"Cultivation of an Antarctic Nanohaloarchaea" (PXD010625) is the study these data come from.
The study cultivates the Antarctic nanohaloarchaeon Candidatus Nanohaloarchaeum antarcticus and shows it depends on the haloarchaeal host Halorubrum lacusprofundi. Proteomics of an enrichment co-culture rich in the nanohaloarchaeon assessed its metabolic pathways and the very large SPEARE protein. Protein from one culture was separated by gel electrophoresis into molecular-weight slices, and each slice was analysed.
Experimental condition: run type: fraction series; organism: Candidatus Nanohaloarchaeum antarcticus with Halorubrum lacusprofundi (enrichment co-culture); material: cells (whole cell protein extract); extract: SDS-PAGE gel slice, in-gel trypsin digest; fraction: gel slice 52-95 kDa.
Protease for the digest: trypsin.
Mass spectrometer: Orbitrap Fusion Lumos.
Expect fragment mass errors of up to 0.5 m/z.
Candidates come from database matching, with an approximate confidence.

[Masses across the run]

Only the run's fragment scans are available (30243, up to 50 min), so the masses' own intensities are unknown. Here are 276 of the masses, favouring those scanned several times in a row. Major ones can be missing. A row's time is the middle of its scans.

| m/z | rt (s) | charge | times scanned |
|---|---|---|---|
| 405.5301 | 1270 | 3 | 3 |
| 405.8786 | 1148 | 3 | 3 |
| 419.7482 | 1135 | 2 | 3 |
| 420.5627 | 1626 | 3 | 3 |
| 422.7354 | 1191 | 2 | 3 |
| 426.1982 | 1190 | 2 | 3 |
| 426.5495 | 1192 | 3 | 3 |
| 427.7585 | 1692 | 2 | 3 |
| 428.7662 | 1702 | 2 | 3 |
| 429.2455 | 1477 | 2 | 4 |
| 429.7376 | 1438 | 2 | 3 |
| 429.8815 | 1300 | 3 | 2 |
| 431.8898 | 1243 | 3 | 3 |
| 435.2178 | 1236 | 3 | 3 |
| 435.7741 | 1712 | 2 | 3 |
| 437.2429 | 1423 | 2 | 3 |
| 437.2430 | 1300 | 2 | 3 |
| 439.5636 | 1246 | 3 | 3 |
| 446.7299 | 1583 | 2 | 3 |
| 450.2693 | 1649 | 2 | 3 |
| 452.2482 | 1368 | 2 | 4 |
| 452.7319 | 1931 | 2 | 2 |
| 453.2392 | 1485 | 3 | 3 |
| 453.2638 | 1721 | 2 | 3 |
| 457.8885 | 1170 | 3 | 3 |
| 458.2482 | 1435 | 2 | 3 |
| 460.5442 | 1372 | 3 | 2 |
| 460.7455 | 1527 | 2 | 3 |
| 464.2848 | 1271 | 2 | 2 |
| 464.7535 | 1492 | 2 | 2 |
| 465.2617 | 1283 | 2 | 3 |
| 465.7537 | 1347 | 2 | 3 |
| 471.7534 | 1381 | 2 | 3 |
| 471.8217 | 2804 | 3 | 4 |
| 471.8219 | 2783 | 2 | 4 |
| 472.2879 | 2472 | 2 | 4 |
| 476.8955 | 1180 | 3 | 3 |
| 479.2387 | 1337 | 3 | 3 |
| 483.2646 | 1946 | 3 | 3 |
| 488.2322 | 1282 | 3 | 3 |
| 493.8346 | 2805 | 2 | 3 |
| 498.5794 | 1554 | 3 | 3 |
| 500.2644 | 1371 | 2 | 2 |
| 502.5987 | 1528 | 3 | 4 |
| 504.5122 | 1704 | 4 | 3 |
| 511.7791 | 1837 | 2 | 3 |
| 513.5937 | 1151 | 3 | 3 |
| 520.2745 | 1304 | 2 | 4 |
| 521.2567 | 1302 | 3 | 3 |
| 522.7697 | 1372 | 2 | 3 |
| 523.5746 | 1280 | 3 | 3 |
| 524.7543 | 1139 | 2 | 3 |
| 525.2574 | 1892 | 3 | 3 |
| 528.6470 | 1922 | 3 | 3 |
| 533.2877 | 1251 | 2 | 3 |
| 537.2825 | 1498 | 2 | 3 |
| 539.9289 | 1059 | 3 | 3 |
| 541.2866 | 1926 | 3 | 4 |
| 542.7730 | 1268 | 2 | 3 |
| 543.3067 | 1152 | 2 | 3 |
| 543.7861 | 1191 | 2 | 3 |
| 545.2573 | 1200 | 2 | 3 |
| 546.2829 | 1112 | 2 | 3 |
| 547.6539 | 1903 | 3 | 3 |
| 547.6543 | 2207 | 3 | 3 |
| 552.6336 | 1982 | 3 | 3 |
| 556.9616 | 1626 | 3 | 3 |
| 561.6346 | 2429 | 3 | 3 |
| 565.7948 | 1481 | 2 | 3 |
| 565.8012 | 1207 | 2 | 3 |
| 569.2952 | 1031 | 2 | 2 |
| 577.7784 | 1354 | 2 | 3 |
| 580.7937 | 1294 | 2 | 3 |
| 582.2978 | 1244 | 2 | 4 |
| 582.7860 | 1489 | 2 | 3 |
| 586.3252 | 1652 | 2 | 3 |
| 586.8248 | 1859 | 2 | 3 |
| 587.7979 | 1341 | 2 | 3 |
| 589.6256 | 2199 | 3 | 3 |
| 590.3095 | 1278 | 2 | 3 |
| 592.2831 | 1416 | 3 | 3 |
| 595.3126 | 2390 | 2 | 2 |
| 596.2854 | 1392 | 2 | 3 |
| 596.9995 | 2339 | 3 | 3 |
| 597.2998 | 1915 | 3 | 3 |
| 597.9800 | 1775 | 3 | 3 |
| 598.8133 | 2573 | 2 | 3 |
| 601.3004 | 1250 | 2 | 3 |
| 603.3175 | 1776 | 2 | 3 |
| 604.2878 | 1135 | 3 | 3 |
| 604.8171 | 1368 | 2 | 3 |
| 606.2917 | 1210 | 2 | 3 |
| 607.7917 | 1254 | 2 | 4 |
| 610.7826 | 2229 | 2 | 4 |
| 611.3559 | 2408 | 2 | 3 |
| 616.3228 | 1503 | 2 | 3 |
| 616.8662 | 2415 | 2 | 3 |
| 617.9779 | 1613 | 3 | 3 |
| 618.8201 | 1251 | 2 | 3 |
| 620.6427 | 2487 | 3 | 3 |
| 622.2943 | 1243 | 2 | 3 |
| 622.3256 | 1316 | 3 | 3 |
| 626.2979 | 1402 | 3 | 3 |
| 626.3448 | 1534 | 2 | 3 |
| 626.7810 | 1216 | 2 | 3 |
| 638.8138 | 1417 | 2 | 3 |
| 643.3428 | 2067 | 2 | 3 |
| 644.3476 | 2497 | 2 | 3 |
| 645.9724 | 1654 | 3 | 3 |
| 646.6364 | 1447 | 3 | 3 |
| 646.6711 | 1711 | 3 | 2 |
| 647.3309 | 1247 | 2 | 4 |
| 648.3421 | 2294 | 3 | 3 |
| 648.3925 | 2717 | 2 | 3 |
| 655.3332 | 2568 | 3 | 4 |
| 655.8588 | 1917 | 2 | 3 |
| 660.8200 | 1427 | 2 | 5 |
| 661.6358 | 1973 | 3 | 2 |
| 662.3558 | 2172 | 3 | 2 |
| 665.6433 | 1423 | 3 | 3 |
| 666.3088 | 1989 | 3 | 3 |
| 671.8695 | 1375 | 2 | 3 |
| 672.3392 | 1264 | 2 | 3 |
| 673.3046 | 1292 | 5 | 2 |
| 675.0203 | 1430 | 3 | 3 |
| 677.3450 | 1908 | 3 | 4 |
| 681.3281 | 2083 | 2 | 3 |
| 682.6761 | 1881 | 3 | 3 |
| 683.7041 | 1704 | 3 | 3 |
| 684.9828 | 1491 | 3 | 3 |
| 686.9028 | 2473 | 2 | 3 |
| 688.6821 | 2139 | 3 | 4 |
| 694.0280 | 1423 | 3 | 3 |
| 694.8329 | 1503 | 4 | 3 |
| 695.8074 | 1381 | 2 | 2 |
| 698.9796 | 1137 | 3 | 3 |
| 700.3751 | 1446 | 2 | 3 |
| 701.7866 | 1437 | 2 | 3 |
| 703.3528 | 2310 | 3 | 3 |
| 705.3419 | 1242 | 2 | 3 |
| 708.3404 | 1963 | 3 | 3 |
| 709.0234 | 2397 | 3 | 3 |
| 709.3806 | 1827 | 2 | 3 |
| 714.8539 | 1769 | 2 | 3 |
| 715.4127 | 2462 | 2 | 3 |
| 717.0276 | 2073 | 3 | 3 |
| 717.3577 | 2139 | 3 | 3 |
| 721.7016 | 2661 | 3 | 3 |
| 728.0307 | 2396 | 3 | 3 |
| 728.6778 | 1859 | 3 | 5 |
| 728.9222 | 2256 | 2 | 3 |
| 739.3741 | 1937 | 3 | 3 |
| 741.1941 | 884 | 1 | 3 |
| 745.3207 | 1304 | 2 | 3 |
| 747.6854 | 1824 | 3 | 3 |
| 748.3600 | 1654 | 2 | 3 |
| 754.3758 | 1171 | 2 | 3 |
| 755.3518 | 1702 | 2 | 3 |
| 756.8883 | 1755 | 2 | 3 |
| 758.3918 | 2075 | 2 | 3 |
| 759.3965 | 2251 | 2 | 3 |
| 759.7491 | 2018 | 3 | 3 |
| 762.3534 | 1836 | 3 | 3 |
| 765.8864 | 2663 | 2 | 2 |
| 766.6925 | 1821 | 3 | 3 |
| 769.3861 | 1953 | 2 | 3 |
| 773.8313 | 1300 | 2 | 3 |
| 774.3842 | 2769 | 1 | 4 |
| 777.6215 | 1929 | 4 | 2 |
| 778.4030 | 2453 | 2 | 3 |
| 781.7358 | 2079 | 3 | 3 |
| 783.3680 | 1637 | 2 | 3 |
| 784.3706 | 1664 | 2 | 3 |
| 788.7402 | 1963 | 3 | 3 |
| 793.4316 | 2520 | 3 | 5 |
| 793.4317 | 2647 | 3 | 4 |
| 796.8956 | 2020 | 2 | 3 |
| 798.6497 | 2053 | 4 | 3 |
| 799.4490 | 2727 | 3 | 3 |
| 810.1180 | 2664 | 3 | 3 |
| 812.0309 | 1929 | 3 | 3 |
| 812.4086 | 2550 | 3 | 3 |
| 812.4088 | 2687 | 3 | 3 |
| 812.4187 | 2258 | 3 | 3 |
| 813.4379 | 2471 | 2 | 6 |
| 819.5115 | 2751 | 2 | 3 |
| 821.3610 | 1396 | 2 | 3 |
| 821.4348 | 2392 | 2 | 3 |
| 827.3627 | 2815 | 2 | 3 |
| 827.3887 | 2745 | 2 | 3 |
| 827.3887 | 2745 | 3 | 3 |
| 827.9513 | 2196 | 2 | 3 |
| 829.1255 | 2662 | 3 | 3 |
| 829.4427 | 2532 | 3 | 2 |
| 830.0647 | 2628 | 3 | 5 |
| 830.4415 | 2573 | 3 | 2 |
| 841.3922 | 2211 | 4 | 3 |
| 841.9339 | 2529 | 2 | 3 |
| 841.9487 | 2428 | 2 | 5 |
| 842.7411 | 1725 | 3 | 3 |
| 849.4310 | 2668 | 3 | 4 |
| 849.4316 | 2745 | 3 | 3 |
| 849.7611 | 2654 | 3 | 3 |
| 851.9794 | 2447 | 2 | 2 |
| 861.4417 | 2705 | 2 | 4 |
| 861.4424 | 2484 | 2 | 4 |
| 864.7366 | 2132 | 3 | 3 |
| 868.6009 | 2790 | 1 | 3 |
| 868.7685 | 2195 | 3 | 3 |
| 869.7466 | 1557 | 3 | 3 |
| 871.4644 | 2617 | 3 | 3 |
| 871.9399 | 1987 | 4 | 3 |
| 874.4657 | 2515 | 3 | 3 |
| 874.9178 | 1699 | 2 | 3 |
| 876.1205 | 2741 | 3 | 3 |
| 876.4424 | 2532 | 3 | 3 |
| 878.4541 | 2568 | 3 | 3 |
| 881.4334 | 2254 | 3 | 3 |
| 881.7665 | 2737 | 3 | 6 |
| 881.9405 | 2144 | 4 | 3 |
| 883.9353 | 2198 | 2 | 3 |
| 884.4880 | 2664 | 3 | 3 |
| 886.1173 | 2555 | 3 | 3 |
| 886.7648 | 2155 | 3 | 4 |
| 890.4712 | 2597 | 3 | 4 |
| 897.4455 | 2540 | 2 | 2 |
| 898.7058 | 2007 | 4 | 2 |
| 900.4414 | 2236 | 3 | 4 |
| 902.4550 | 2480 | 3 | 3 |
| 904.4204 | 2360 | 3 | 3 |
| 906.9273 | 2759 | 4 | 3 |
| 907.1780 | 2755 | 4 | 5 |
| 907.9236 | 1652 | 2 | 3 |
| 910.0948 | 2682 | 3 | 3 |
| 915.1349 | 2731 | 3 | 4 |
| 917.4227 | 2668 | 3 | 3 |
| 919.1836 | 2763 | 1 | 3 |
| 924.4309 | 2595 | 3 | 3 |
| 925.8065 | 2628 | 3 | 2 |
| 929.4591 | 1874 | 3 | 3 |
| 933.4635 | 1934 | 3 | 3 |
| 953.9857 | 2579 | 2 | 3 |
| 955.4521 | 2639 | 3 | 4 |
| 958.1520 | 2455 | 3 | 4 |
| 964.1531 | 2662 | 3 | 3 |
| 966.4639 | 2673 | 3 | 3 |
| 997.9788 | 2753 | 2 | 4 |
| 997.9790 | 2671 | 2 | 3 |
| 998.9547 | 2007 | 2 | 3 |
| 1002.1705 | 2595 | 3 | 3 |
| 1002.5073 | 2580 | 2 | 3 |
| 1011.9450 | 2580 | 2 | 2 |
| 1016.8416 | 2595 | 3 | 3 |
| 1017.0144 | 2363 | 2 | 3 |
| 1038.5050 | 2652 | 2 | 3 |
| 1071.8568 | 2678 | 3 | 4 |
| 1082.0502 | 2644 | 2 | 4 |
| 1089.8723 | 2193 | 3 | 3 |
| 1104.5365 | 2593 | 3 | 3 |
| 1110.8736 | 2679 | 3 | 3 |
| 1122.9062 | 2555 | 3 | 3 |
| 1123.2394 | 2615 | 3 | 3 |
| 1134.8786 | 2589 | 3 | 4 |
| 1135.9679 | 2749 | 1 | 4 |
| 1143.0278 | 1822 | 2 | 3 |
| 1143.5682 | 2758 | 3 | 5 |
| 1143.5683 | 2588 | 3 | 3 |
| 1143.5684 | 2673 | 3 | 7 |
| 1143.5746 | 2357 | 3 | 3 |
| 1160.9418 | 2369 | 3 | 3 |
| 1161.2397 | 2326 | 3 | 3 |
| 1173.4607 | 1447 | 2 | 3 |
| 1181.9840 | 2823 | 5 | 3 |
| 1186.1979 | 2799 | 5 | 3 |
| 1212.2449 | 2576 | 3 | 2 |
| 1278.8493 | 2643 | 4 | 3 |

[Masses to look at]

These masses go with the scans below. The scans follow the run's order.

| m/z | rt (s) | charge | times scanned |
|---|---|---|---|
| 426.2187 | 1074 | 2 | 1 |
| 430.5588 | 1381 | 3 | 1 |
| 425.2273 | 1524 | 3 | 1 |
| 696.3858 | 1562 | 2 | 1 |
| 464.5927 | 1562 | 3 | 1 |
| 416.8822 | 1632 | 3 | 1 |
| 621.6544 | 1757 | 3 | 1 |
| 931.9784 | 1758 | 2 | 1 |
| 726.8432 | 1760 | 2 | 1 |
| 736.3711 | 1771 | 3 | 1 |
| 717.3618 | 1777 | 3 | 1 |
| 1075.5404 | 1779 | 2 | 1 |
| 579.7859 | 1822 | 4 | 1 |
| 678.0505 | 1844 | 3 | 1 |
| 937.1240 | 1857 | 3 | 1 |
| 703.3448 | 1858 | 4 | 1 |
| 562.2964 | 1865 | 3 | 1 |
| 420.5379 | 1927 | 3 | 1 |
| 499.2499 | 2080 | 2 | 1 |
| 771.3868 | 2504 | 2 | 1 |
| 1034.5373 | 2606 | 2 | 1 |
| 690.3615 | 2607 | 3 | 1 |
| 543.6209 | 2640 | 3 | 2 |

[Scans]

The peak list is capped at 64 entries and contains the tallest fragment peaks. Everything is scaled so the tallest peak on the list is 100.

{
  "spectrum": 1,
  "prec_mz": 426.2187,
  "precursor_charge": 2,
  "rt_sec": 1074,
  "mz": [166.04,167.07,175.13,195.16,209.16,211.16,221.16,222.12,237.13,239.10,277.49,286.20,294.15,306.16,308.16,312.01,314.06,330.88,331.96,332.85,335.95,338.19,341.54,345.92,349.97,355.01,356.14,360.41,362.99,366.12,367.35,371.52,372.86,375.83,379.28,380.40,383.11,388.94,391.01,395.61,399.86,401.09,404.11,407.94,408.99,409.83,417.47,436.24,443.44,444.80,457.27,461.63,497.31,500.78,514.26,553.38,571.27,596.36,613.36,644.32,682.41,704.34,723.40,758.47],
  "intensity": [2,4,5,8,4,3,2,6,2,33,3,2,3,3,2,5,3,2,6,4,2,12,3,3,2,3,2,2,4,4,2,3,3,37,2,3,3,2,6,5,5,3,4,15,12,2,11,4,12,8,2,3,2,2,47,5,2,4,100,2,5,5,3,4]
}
Possible identities:
1. THVAHMR | very strong, 99%
Explained peaks: 613.36 y5 | 514.26 y4 | 375.83 y6 2+ | 239.10 b2 | 338.19 b3 | 417.47 parent-H2O 2+ | 175.13 y1 | 211.16 a2 | 306.16 y2 | 221.16 b2-H2O

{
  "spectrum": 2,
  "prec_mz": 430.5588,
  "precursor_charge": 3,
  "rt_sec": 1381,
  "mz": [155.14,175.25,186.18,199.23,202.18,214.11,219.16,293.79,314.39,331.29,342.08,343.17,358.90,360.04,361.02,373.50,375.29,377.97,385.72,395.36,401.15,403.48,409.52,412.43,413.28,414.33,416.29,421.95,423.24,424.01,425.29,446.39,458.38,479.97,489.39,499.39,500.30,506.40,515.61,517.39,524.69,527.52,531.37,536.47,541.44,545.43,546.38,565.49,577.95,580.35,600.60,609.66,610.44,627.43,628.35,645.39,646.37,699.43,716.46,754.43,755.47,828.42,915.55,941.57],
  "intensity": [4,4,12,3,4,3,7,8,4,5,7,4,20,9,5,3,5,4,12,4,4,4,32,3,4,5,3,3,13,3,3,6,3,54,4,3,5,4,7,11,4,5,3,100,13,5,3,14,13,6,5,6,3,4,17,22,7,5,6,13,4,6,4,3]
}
Possible identities:
1. AM[Oxidation]ILEAQGERR | very strong, 99%
Explained peaks: 536.47 y9 2+ | 479.97 y8 2+ | 645.39 y5 or b6 | 358.90 y6 2+ | 628.35 y5-NH3 | 423.24 y7 2+ | 517.39 y4 | 219.16 b2 | 716.46 y6 | 331.29 y2 | 500.30 y4-NH3 | 175.25 y1

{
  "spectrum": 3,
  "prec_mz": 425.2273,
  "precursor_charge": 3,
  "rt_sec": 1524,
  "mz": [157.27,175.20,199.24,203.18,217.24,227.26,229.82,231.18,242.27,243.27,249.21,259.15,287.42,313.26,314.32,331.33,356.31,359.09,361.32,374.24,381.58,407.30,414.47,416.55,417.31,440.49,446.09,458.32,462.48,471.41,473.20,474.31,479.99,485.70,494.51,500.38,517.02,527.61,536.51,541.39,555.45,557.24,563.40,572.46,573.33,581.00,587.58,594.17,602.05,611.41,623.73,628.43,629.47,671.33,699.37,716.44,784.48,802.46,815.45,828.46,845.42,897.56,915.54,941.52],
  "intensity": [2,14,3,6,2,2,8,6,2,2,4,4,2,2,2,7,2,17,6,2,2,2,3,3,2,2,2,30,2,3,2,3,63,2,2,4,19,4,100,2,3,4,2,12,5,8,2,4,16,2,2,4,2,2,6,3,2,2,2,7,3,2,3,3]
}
Relative to scan 2, the neutral mass is about 15.99 Da lighter. Shared peaks include scan 2's y1, y2, y4, y6, y6 2+, y8 2+ and y9 2+. Moved by the same mass: that scan's b2 to 203.18.
Possible identities:
1. AMILEAQGERR | very strong, 99%
Explained peaks: 536.51 y9 2+ | 479.99 y8 2+ | 517.02 y4 | 359.09 y6 2+ | 602.05 y10 2+ | 175.20 y1 | 331.33 y2 | 203.18 b2 | 500.38 y4-NH3 | 845.42 y7 | 716.44 y6

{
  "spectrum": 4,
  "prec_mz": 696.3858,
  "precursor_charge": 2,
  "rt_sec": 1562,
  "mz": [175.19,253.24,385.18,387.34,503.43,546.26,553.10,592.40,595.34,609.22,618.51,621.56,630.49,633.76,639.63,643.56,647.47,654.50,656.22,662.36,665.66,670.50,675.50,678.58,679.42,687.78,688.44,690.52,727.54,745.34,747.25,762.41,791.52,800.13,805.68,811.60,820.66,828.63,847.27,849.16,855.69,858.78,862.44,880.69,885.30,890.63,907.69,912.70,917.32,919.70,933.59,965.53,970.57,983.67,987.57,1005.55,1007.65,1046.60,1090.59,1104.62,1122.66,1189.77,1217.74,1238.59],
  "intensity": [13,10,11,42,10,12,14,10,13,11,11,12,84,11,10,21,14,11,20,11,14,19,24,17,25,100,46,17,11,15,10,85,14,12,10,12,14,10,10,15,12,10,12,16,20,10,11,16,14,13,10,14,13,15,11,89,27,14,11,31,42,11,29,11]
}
Possible identities:
1. LRDYVDKDVLR | very strong, 99%
Explained peaks: 687.78 parent-H2O 2+ | 1005.55 b8 | 762.41 b6 | 630.49 y5 | 1122.66 y9 | 387.34 y3 | 1104.62 b9 | 1217.74 b10 | 1007.65 y8 | 745.34 y6 or b6-NH3 | 647.47 b5 | 175.19 y1 | 1189.77 a10 | 987.57 b8-H2O | 385.18 b3 | 890.63 b7 | 253.24 b2-NH3

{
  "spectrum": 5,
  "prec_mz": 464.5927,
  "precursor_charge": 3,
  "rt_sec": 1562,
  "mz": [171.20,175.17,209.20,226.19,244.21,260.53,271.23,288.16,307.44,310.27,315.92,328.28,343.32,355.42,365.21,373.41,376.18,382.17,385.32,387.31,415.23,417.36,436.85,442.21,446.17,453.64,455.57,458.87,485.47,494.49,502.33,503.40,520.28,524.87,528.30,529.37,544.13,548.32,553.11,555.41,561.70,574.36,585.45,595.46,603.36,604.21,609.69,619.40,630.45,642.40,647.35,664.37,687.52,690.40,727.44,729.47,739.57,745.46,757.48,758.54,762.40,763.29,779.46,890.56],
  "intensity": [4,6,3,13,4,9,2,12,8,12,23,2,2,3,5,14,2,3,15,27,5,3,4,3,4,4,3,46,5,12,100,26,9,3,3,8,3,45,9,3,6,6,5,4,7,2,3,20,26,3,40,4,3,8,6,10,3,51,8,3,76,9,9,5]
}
The same neutral mass as scan 4, at another charge and at about the same time. The peaks in common include that scan's b3, b5, b6, b7, y1, y3 and y5.
Possible identities:
1. LRDYVDKDVLR | very strong, 99%
Explained peaks: 502.33 y4 | 762.40 b6 | 745.46 y6 | 458.87 parent-H2O 3+ | 548.32 b4 | 647.35 b5 | 387.31 y3 | 630.45 y5 | 315.92 y5 2+ | 385.32 b3 | 373.41 y6 2+ | 494.49 b8-H2O 2+ | 288.16 y2 | 763.29 b6 M+1 | 553.11 b9 2+ or y9-H2O 2+ | 520.28 a4 | 175.17 y1 | 727.44 y6-H2O | 890.56 b7 | 271.23 y2-NH3

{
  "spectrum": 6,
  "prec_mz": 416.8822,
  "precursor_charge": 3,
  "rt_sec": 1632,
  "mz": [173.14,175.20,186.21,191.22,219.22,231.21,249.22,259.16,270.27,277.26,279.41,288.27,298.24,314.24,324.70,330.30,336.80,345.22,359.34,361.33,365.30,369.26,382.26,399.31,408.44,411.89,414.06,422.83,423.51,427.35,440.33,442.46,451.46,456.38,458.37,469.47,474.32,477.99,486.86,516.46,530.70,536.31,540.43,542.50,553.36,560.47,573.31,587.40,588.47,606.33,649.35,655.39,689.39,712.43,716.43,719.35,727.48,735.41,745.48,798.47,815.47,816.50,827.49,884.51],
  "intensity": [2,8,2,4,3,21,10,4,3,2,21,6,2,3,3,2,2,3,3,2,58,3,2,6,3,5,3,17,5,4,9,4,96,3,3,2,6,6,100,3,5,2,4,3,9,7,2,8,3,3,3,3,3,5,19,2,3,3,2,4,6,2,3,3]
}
Possible identities:
1. EFAGDGDLIRR | very strong, 99%
Explained peaks: 486.86 y9 2+ | 451.46 y8 2+ | 365.30 y6 2+ | 279.41 y4 2+ | 422.83 y7 2+ | 249.22 a2 | 175.20 y1 | 277.26 b2

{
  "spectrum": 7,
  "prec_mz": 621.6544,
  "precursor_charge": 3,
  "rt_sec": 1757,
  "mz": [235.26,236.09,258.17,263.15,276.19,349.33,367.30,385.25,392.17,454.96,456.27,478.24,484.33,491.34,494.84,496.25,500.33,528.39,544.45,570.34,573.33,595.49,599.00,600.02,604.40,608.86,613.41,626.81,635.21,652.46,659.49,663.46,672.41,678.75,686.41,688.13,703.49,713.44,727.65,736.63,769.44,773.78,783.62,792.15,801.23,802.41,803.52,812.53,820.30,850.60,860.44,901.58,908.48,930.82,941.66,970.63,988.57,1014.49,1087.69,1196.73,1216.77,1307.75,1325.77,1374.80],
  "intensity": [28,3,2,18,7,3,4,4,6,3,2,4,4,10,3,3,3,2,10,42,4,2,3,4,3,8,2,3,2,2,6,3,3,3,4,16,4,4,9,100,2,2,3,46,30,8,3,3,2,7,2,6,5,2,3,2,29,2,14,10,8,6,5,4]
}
Possible identities:
1. YVEPGTEVSVVVRGDEK | very strong, 99%
Explained peaks: 736.63 y14 2+ | 792.15 y15-H2O 2+ | 801.23 y15 2+ | 988.57 y9 | 235.26 a2 | 263.15 b2 | 688.13 y13 2+ | 1087.69 y10 | 544.45 y10 2+ | 491.34 y14 3+ | 727.65 y14-H2O 2+ | 608.86 y11 2+ | 1216.77 y11 | 276.19 y2 | 901.58 y8 | 659.49 y12 2+ | 392.17 b3 | 1374.80 y13 | 686.41 y6-NH3 | 703.49 y6 | 604.40 y5 | 494.84 y9 2+ | 258.17 y2-H2O

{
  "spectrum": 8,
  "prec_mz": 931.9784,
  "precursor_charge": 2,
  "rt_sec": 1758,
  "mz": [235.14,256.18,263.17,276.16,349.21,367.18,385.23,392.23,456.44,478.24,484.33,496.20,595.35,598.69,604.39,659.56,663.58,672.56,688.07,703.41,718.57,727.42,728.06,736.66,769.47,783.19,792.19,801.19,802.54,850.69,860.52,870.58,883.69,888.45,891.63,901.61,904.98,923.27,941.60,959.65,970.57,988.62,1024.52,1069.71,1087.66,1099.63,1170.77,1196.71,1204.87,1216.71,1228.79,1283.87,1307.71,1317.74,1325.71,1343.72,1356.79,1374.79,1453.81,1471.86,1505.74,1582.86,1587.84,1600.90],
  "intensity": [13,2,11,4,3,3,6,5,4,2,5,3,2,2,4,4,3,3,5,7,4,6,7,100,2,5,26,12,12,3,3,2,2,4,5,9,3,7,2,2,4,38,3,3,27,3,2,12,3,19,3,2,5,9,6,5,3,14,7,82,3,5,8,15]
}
The same neutral mass as scan 7, at another charge and at about the same time. Recurring here: that scan's y9, y10, y11, y12 2+, y13, y13 2+, y14 2+ and y15 2+.
Possible identities:
1. YVEPGTEVSVVVRGDEK | very strong, 99%
Explained peaks: 736.66 y14 2+ | 1471.86 y14 | 988.62 y9 | 1087.66 y10 | 792.19 y15-H2O 2+ | 1216.71 y11 | 1600.90 y15 | 1374.79 y13 | 235.14 a2 | 802.54 y7 | 801.19 y15 2+ | 263.17 b2 | 901.61 y8 | 1317.74 y12 | 1587.84 b15 | 1453.81 y14-H2O | 703.41 y6 | 1582.86 y15-H2O | 392.23 b3 | 688.07 y13 2+ | 276.16 y2 | 604.39 y5 | 970.57 y9-H2O | 659.56 y12 2+ | 1356.79 y13-H2O | 1069.71 y10-H2O | 883.69 y8-H2O

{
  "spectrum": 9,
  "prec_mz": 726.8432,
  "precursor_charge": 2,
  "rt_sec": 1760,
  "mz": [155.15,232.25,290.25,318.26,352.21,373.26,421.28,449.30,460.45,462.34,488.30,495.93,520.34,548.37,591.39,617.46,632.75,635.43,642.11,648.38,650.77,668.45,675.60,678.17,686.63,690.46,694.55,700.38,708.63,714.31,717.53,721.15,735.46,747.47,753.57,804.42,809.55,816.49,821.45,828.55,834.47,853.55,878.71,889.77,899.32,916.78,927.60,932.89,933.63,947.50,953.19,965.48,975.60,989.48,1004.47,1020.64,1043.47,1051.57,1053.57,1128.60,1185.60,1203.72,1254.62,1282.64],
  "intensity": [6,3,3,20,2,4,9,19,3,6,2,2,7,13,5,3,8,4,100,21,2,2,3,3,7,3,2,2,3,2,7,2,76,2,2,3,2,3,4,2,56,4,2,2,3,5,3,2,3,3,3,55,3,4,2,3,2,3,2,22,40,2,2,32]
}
Possible identities:
1. GIPGYMVSGETEGR | very strong, 99%
Explained peaks: 642.11 y12 2+ | 735.46 y7 | 834.47 y8 | 965.48 y9 | 1185.60 y11 | 1282.64 y12 | 1128.60 y10 | 648.38 y6 | 632.75 y12-H2O 2+ | 462.34 y4 | 816.49 y8-H2O | 232.25 y2 | 690.46 a7 | 947.50 y9-H2O | 700.38 b7-H2O | 1203.72 b12-H2O | 488.30 b5

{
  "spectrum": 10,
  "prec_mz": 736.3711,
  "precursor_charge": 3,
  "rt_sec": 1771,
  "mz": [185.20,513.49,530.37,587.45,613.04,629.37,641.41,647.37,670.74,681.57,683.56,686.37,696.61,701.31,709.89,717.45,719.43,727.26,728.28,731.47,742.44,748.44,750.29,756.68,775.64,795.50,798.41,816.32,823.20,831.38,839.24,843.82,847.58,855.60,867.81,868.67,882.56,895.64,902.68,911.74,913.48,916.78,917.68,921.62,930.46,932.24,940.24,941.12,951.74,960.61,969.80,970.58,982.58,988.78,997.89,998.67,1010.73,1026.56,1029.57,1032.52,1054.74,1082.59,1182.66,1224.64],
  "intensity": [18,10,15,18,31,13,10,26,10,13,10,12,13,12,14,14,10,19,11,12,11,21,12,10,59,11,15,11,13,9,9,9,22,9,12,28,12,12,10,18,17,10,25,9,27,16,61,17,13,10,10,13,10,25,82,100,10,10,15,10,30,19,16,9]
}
Possible identities: unidentified

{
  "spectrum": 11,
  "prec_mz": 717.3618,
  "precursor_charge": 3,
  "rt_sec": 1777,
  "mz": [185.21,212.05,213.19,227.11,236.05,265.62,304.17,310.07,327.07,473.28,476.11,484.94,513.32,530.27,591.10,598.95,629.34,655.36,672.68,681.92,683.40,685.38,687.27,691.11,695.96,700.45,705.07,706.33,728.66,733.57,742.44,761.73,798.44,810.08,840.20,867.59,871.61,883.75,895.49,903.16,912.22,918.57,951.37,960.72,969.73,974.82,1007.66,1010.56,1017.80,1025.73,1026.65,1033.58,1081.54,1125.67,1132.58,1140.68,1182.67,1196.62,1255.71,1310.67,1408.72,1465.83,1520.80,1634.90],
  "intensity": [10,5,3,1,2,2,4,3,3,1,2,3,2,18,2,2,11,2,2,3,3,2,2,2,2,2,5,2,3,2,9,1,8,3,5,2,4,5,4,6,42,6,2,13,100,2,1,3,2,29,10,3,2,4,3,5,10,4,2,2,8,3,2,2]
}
Possible identities:
1. VLDGSGRPIDDGPEIVPEER | very strong, 99%
Explained peaks: 969.73 y18 2+ | 912.22 y17 2+ | 1025.73 y9 or y19 2+ | 530.27 y4 | 960.72 y18-H2O 2+ | 629.34 y5 | 185.21 a2 | 1182.67 b12 | 742.44 y6 | 1408.72 b14 | 903.16 y17-H2O 2+ | 883.75 y16 2+ | 840.20 y15 2+ | 705.07 b14 2+ | 1140.68 y10 | 1125.67 b11 | 871.61 y7 | 304.17 y2 | 895.49 b9 | 484.94 y8 2+ | 1465.83 y13 | 1010.56 b10 | 1255.71 y11 | 867.59 a9 | 685.38 b7

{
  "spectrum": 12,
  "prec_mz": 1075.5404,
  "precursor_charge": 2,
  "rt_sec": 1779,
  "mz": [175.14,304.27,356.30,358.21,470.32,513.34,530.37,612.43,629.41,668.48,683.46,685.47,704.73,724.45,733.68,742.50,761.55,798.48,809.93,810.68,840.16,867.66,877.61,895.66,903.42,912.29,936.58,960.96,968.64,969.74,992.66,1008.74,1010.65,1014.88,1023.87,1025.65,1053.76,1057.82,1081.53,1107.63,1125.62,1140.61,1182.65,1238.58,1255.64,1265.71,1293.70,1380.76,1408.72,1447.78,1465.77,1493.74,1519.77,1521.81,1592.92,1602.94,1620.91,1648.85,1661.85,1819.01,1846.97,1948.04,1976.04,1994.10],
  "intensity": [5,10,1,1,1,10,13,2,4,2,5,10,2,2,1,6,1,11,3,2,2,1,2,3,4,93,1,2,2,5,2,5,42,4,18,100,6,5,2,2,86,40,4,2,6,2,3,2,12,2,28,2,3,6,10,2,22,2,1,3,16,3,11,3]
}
Same neutral mass as scan 11, in a different charge state and at about the same time. Recurring here: that scan's y5, y6, y10, y11, y13, y15 2+, y17 2+ and y18 2+.
Possible identities:
1. VLDGSGRPIDDGPEIVPEER | very strong, 99%
Explained peaks: 1025.65 y9 | 912.29 y17 2+ | 1125.62 b11 | 1010.65 b10 | 1140.61 y10 | 1465.77 y13 | 1620.91 b16 | 1846.97 b18 | 530.37 y4 | 1408.72 b14 | 1976.04 b19 | 685.47 b7 | 304.27 y2 | 513.34 y4-NH3 | 1592.92 a16 | 742.50 y6 | 1521.81 b15 | 1255.64 y11 | 969.74 y18 2+ | 175.14 y1 | 629.41 y5 | 1182.65 b12 | 1948.04 a19 | 1819.01 a18 | 895.66 b9 | 1107.63 b11-H2O | 968.64 y8 | 840.16 y15 2+ | 668.48 b7-NH3 | 1602.94 b16-H2O | 1447.78 y13-H2O | 992.66 b10-H2O | 724.45 y6-H2O

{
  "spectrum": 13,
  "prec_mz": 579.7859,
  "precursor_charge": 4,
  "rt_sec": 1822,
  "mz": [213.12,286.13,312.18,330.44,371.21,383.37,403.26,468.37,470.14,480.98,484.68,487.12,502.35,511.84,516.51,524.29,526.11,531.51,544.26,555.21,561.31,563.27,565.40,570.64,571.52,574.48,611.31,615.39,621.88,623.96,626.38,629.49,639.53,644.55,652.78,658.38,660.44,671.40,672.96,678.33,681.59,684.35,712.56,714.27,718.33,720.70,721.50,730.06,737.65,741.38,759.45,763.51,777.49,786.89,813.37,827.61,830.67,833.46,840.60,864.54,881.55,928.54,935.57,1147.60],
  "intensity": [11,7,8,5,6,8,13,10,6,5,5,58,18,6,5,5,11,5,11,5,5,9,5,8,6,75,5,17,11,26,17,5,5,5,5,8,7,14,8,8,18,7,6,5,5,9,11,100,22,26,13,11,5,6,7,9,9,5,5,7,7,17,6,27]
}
Possible identities:
1. SGEVDGLTVPDVPDATHGVGHTR | very strong, 99%
Explained peaks: 730.06 y14 2+ | 574.48 y11 2+ | 487.12 y14 3+ | 1147.60 y11 | 623.96 y12 2+ | 741.38 b8-H2O | 681.59 y13 2+ | 626.38 y6 | 759.45 b8 | 526.11 y10 2+ | 763.51 y7 | 468.37 y9 2+ | 658.38 b7 | 864.54 y8 | 935.57 y9 | 777.49 b16 2+

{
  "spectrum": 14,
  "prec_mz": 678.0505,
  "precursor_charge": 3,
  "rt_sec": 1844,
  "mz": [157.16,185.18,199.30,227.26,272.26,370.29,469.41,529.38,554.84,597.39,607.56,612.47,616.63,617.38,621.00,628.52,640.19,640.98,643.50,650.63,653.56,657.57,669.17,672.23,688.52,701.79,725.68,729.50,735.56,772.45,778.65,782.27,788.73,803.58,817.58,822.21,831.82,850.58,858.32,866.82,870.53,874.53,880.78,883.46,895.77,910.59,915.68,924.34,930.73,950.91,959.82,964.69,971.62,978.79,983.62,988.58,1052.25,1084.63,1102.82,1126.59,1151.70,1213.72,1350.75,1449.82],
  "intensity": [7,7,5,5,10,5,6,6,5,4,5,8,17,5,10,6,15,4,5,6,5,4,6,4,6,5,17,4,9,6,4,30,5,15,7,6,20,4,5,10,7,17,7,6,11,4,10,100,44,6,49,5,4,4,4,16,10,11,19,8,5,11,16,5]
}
Possible identities:
1. LAGGAVLVHETLNQVKEPR at M+1 | very strong, 99%
Explained peaks: 924.34 y17 2+ | 959.82 y18 2+ | 782.27 y13 2+ | 831.82 y14 2+ | 616.63 y17 3+ | 725.68 y12 2+ | 1350.75 y11 | 640.19 y18 3+ | 895.77 y16 2+ | 1213.72 y10 | 1084.63 y9 | 272.26 y2 | 866.82 y15 2+ | 870.53 y7 | 185.18 b2 | 880.78 b17 2+ | 469.41 b6 | 628.52 y5 | 529.38 y4 | 1449.82 y12 | 607.56 y10 2+ | 370.29 b5 | 983.62 y8

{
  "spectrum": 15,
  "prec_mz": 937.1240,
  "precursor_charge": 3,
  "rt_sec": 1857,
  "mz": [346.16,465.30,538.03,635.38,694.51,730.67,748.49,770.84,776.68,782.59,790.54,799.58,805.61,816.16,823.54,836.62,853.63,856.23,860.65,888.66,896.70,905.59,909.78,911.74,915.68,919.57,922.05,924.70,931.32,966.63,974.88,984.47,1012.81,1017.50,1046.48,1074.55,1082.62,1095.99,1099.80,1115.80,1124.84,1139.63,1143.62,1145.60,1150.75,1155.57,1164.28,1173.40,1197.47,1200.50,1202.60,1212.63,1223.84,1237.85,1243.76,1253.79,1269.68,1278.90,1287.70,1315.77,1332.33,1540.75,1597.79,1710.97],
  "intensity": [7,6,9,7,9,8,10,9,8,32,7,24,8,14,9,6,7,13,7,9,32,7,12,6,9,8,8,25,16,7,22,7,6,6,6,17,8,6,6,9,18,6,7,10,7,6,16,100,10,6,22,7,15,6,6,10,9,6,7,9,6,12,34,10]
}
Possible identities:
1. FSETPGEITHLGPQLGAHNEAVYGER | very strong, 99%
Explained peaks: 1173.40 y22 2+ | 1597.79 y15 | 782.59 y22 3+ | 924.70 y17 2+ | 799.58 y15 2+ | 974.88 y18 2+ | 1202.60 y11 | 1124.84 y21 2+ | 1074.55 y9 | 1164.28 y22-H2O 2+ | 931.32 parent-H2O 3+ | 1223.84 y23 2+ | 816.16 y23 3+ | 856.23 y16 2+ | 1540.75 y14 | 1253.79 b24 2+ | 1145.60 y10 | 1710.97 y16 | 694.51 y6 | 1315.77 y12 | 915.68 y17-H2O 2+ | 823.54 y7 | 538.03 y9 2+ | 770.84 y14 2+ | 1115.80 y21-H2O 2+ | 1269.68 b12 | 919.57 y8-H2O | 346.16 b3-H2O | 1143.62 b22 2+ | 1212.63 b11 | 790.54 y15-H2O 2+ | 635.38 b12 2+ | 1099.80 b10 | 1095.99 y20 2+ | 465.30 b4

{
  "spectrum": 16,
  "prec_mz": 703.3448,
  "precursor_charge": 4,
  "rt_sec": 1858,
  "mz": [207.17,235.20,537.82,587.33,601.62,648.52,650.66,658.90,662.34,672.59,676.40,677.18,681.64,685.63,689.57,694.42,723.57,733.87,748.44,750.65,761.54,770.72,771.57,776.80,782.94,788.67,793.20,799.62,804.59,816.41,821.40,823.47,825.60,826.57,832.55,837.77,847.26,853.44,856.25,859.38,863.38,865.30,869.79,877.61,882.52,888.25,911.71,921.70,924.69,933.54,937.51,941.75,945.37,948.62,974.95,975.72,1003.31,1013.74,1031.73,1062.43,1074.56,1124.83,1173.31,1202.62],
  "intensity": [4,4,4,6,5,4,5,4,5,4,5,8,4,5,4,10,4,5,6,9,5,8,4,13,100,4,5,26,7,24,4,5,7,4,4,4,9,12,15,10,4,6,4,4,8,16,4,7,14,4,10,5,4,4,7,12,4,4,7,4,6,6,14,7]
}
Possible identities:
1. FSETPGEITHLGPQLGAHNEAVYGER at M+1 | very strong, 99%
Explained peaks: 799.62 y15 2+ | 816.41 y23 3+ | 888.25 y25 3+ | 856.25 y16 2+ | 924.69 y17 2+ | 1173.31 y22 2+ | 776.80 y22-H2O 3+ or y22-NH3 3+ | 859.38 y24 3+ or b17-H2O 2+ | 694.42 y6 | 937.51 y8 | 847.26 y16-H2O 2+ | 770.72 y14 2+ | 1202.62 y11 | 974.95 y18 2+ | 804.59 b15 2+ | 1031.73 y19 2+ | 1074.56 y9 | 748.44 b7 | 1124.83 y21 2+ | 676.40 y6-H2O | 823.47 y7 | 207.17 a2 | 235.20 b2

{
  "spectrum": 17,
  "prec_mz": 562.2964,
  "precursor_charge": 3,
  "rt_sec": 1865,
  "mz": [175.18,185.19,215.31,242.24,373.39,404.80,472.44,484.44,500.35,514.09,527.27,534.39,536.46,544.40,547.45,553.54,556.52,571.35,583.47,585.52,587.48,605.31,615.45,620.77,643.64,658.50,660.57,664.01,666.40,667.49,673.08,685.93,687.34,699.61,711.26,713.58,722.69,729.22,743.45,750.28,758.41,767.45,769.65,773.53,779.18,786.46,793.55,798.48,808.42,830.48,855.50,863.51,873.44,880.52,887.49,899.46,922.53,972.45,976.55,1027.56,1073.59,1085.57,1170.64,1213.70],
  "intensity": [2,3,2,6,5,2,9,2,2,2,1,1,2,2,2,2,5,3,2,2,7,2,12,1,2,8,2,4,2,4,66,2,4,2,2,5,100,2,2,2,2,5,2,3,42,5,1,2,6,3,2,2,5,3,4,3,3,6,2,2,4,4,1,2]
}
Possible identities:
1. GALVDRWGGDADVVVR | very strong, 99%
Explained peaks: 722.69 y13 2+ | 673.08 y12 2+ | 779.18 y14 2+ | 615.45 y11 2+ | 472.44 y4 | 658.50 y6 | 587.48 y5 | 242.24 b3 | 373.39 y3 | 713.58 y13-H2O 2+ | 887.49 y9 | 664.01 y12-H2O 2+ | 1073.59 y10 | 830.48 y8 | 773.53 y7 | 1027.56 b10 | 1213.70 b12 | 855.50 b8

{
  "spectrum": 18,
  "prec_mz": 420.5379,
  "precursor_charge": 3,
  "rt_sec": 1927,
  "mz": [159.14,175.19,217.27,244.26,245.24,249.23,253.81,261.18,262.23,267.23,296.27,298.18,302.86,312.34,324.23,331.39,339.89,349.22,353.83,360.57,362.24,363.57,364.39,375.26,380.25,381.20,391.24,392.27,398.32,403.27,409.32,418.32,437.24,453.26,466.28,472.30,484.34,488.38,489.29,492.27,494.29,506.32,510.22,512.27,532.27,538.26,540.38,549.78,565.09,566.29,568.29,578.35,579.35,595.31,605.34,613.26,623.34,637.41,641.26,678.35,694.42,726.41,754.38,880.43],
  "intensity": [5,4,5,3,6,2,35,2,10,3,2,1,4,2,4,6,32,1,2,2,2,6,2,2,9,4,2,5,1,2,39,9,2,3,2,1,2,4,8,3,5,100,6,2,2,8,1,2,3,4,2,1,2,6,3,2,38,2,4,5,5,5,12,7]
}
Possible identities:
1. LEHWGMPFSR | very strong, 99%
Explained peaks: 506.32 y4 | 409.32 y3 | 623.34 b5 | 253.81 y4 2+ | 339.89 y8 3+ | 754.38 b6 | 262.23 y2 | 380.25 b3 | 489.29 y4-NH3 | 880.43 y7 | 694.42 y6 | 392.27 y3-NH3 | 159.14 imm W | 175.19 y1 | 488.38 y4-H2O | 566.29 b4 | 244.26 y2-H2O | 605.34 b5-H2O | 362.24 b3-H2O | 637.41 y5

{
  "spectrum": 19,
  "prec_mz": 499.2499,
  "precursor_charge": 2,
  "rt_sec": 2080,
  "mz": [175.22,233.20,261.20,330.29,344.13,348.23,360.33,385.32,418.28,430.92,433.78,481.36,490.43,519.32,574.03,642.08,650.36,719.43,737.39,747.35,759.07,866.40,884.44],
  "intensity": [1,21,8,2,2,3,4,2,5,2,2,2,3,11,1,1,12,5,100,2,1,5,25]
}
Possible identities:
1. LFSMTGWR | very strong, 99%
Explained peaks: 737.39 y6 | 884.44 y7 | 233.20 a2 | 650.36 y5 | 519.32 y4 | 261.20 b2 | 866.40 y7-H2O | 719.43 y6-H2O | 418.28 y3 | 360.33 y6-H2O 2+ | 490.43 parent-H2O 2+ | 348.23 b3 | 433.78 y7-H2O 2+ | 330.29 b3-H2O | 175.22 y1

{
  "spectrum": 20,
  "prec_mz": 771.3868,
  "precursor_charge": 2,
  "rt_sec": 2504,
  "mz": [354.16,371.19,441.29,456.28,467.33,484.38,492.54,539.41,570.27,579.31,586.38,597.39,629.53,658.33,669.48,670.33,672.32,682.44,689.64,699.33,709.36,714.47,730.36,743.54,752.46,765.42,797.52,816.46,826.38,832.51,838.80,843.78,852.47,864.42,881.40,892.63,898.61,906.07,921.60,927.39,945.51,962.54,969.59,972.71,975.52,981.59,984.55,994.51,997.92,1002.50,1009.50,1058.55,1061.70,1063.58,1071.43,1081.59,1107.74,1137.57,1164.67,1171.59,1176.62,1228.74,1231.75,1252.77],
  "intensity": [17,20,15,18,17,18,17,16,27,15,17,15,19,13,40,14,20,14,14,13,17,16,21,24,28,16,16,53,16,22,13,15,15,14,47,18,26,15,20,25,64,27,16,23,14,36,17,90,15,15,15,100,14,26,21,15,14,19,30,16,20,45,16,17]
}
Possible identities: not identified

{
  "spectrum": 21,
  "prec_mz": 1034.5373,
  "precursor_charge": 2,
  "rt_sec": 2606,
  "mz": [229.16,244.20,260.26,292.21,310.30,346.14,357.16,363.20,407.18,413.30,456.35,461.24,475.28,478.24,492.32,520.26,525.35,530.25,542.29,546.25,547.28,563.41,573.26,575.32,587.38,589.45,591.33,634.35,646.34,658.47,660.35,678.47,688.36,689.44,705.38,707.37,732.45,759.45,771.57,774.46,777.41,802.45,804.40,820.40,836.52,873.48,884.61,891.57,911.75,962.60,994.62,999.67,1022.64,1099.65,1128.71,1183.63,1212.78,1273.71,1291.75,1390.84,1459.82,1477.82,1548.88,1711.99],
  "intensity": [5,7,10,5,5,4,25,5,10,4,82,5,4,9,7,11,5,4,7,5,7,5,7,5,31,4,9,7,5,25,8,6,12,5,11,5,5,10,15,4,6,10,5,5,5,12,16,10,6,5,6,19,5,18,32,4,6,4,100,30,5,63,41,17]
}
Possible identities:
1. LDQYASVYEDLLAMPVLK | very strong, 99%
Explained peaks: 1291.75 y11 | 456.35 y4 | 1477.82 y13 | 1548.88 y14 | 1128.71 y10 | 587.38 y5 | 1390.84 y12 | 658.47 y6 | 357.16 b3 | 999.67 y9 | 1711.99 y15 | 884.61 y8 | 771.57 y7 | 520.26 b4 | 260.26 y2 | 759.45 b7-H2O | 591.33 b5 | 660.35 b6-H2O | 492.32 a4 | 573.26 b5-H2O | 777.41 b7 | 678.47 b6 | 646.34 y11 2+ | 1459.82 y13-H2O | 229.16 b2 | 563.41 a5 | 1273.71 y11-H2O

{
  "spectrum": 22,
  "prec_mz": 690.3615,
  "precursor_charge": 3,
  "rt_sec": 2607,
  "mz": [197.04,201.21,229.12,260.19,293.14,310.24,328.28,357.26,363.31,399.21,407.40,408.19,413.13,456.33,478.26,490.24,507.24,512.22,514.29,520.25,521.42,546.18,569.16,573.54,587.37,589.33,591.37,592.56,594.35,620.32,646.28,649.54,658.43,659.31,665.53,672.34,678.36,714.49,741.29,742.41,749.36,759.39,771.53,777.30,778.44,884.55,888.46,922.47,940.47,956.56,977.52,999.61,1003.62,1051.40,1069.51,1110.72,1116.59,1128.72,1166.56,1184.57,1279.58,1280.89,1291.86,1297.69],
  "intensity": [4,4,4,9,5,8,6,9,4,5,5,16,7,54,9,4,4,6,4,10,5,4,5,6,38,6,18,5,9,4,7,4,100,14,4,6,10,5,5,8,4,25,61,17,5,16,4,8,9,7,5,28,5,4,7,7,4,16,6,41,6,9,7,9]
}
Possible identities:
1. LDQYASVYEDLLAMPVLK at M+1 | very strong, 99%
Explained peaks: 658.43 y6 | 771.53 y7 | 456.33 y4 | 1184.57 b10 | 587.37 y5 | 999.61 y9 | 759.39 b7-H2O | 591.37 b5 | 777.30 b7 | 1128.72 y10 | 884.55 y8 | 659.31 y6 M+1 | 520.25 b4 | 678.36 b6 | 260.19 y2 | 940.47 b8 | 357.26 b3 | 1297.69 b11 | 922.47 b8-H2O | 1291.86 y11 | 1069.51 b9 | 1166.56 b10-H2O | 1279.58 b11-H2O | 592.56 b5 M+1 | 778.44 b7 M+1 | 741.29 b13 2+ | 229.12 b2 | 649.54 b11 2+ | 201.21 a2

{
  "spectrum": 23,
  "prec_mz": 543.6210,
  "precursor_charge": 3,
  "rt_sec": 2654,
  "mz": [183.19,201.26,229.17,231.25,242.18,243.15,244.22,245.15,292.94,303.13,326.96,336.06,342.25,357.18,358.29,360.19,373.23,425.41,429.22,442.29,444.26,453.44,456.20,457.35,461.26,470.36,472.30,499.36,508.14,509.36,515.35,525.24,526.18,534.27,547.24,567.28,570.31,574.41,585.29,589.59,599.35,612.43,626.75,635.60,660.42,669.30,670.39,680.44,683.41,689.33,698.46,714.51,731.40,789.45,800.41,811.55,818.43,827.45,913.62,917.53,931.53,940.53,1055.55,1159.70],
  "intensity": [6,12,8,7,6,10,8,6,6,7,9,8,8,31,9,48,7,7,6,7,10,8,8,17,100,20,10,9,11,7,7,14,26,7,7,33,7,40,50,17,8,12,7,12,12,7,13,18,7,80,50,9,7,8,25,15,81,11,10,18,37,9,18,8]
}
Possible identities:
1. EIVQDLLEDLTGQR | very strong, 99%
Explained peaks: 461.26 y4 | 818.43 y7 | 689.33 y6 | 585.29 b5 | 698.46 b6 | 360.19 y3 | 574.41 y5 | 931.53 y8 | 567.28 b5-H2O | 800.41 y7-H2O | 470.36 b4 | 1055.55 b9 | 680.44 b6-H2O | 457.35 y8-H2O 2+ | 811.55 b7 | 670.39 a6 | 635.60 b11 2+ or y11-H2O 2+ | 444.26 y4-NH3 | 243.15 b2 | 940.53 b8 | 1159.70 y10 | 442.29 a4 | 231.25 y4 2+ | 303.13 y2

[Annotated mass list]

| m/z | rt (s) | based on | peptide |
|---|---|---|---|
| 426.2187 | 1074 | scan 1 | THVAHMR |
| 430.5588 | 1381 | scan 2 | AM[Oxidation]ILEAQGERR |
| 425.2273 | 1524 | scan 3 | AMILEAQGERR |
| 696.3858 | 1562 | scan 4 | LRDYVDKDVLR |
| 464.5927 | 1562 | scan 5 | LRDYVDKDVLR |
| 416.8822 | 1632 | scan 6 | EFAGDGDLIRR |
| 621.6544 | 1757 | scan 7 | YVEPGTEVSVVVRGDEK |
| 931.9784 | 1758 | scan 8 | YVEPGTEVSVVVRGDEK |
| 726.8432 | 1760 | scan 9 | GIPGYMVSGETEGR |
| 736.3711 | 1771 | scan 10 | unknown |
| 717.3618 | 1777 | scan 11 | VLDGSGRPIDDGPEIVPEER |
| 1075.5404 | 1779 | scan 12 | VLDGSGRPIDDGPEIVPEER |
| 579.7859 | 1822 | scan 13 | SGEVDGLTVPDVPDATHGVGHTR |
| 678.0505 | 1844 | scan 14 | LAGGAVLVHETLNQVKEPR at M+1 |
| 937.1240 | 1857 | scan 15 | FSETPGEITHLGPQLGAHNEAVYGER |
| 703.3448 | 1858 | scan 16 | FSETPGEITHLGPQLGAHNEAVYGER at M+1 |
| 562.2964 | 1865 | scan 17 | GALVDRWGGDADVVVR |
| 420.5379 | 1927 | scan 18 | LEHWGMPFSR |
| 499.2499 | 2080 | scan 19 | LFSMTGWR |
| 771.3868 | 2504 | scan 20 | unknown |
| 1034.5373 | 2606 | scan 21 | LDQYASVYEDLLAMPVLK |
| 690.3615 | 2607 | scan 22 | LDQYASVYEDLLAMPVLK at M+1 |
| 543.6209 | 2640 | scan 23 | EIVQDLLEDLTGQR |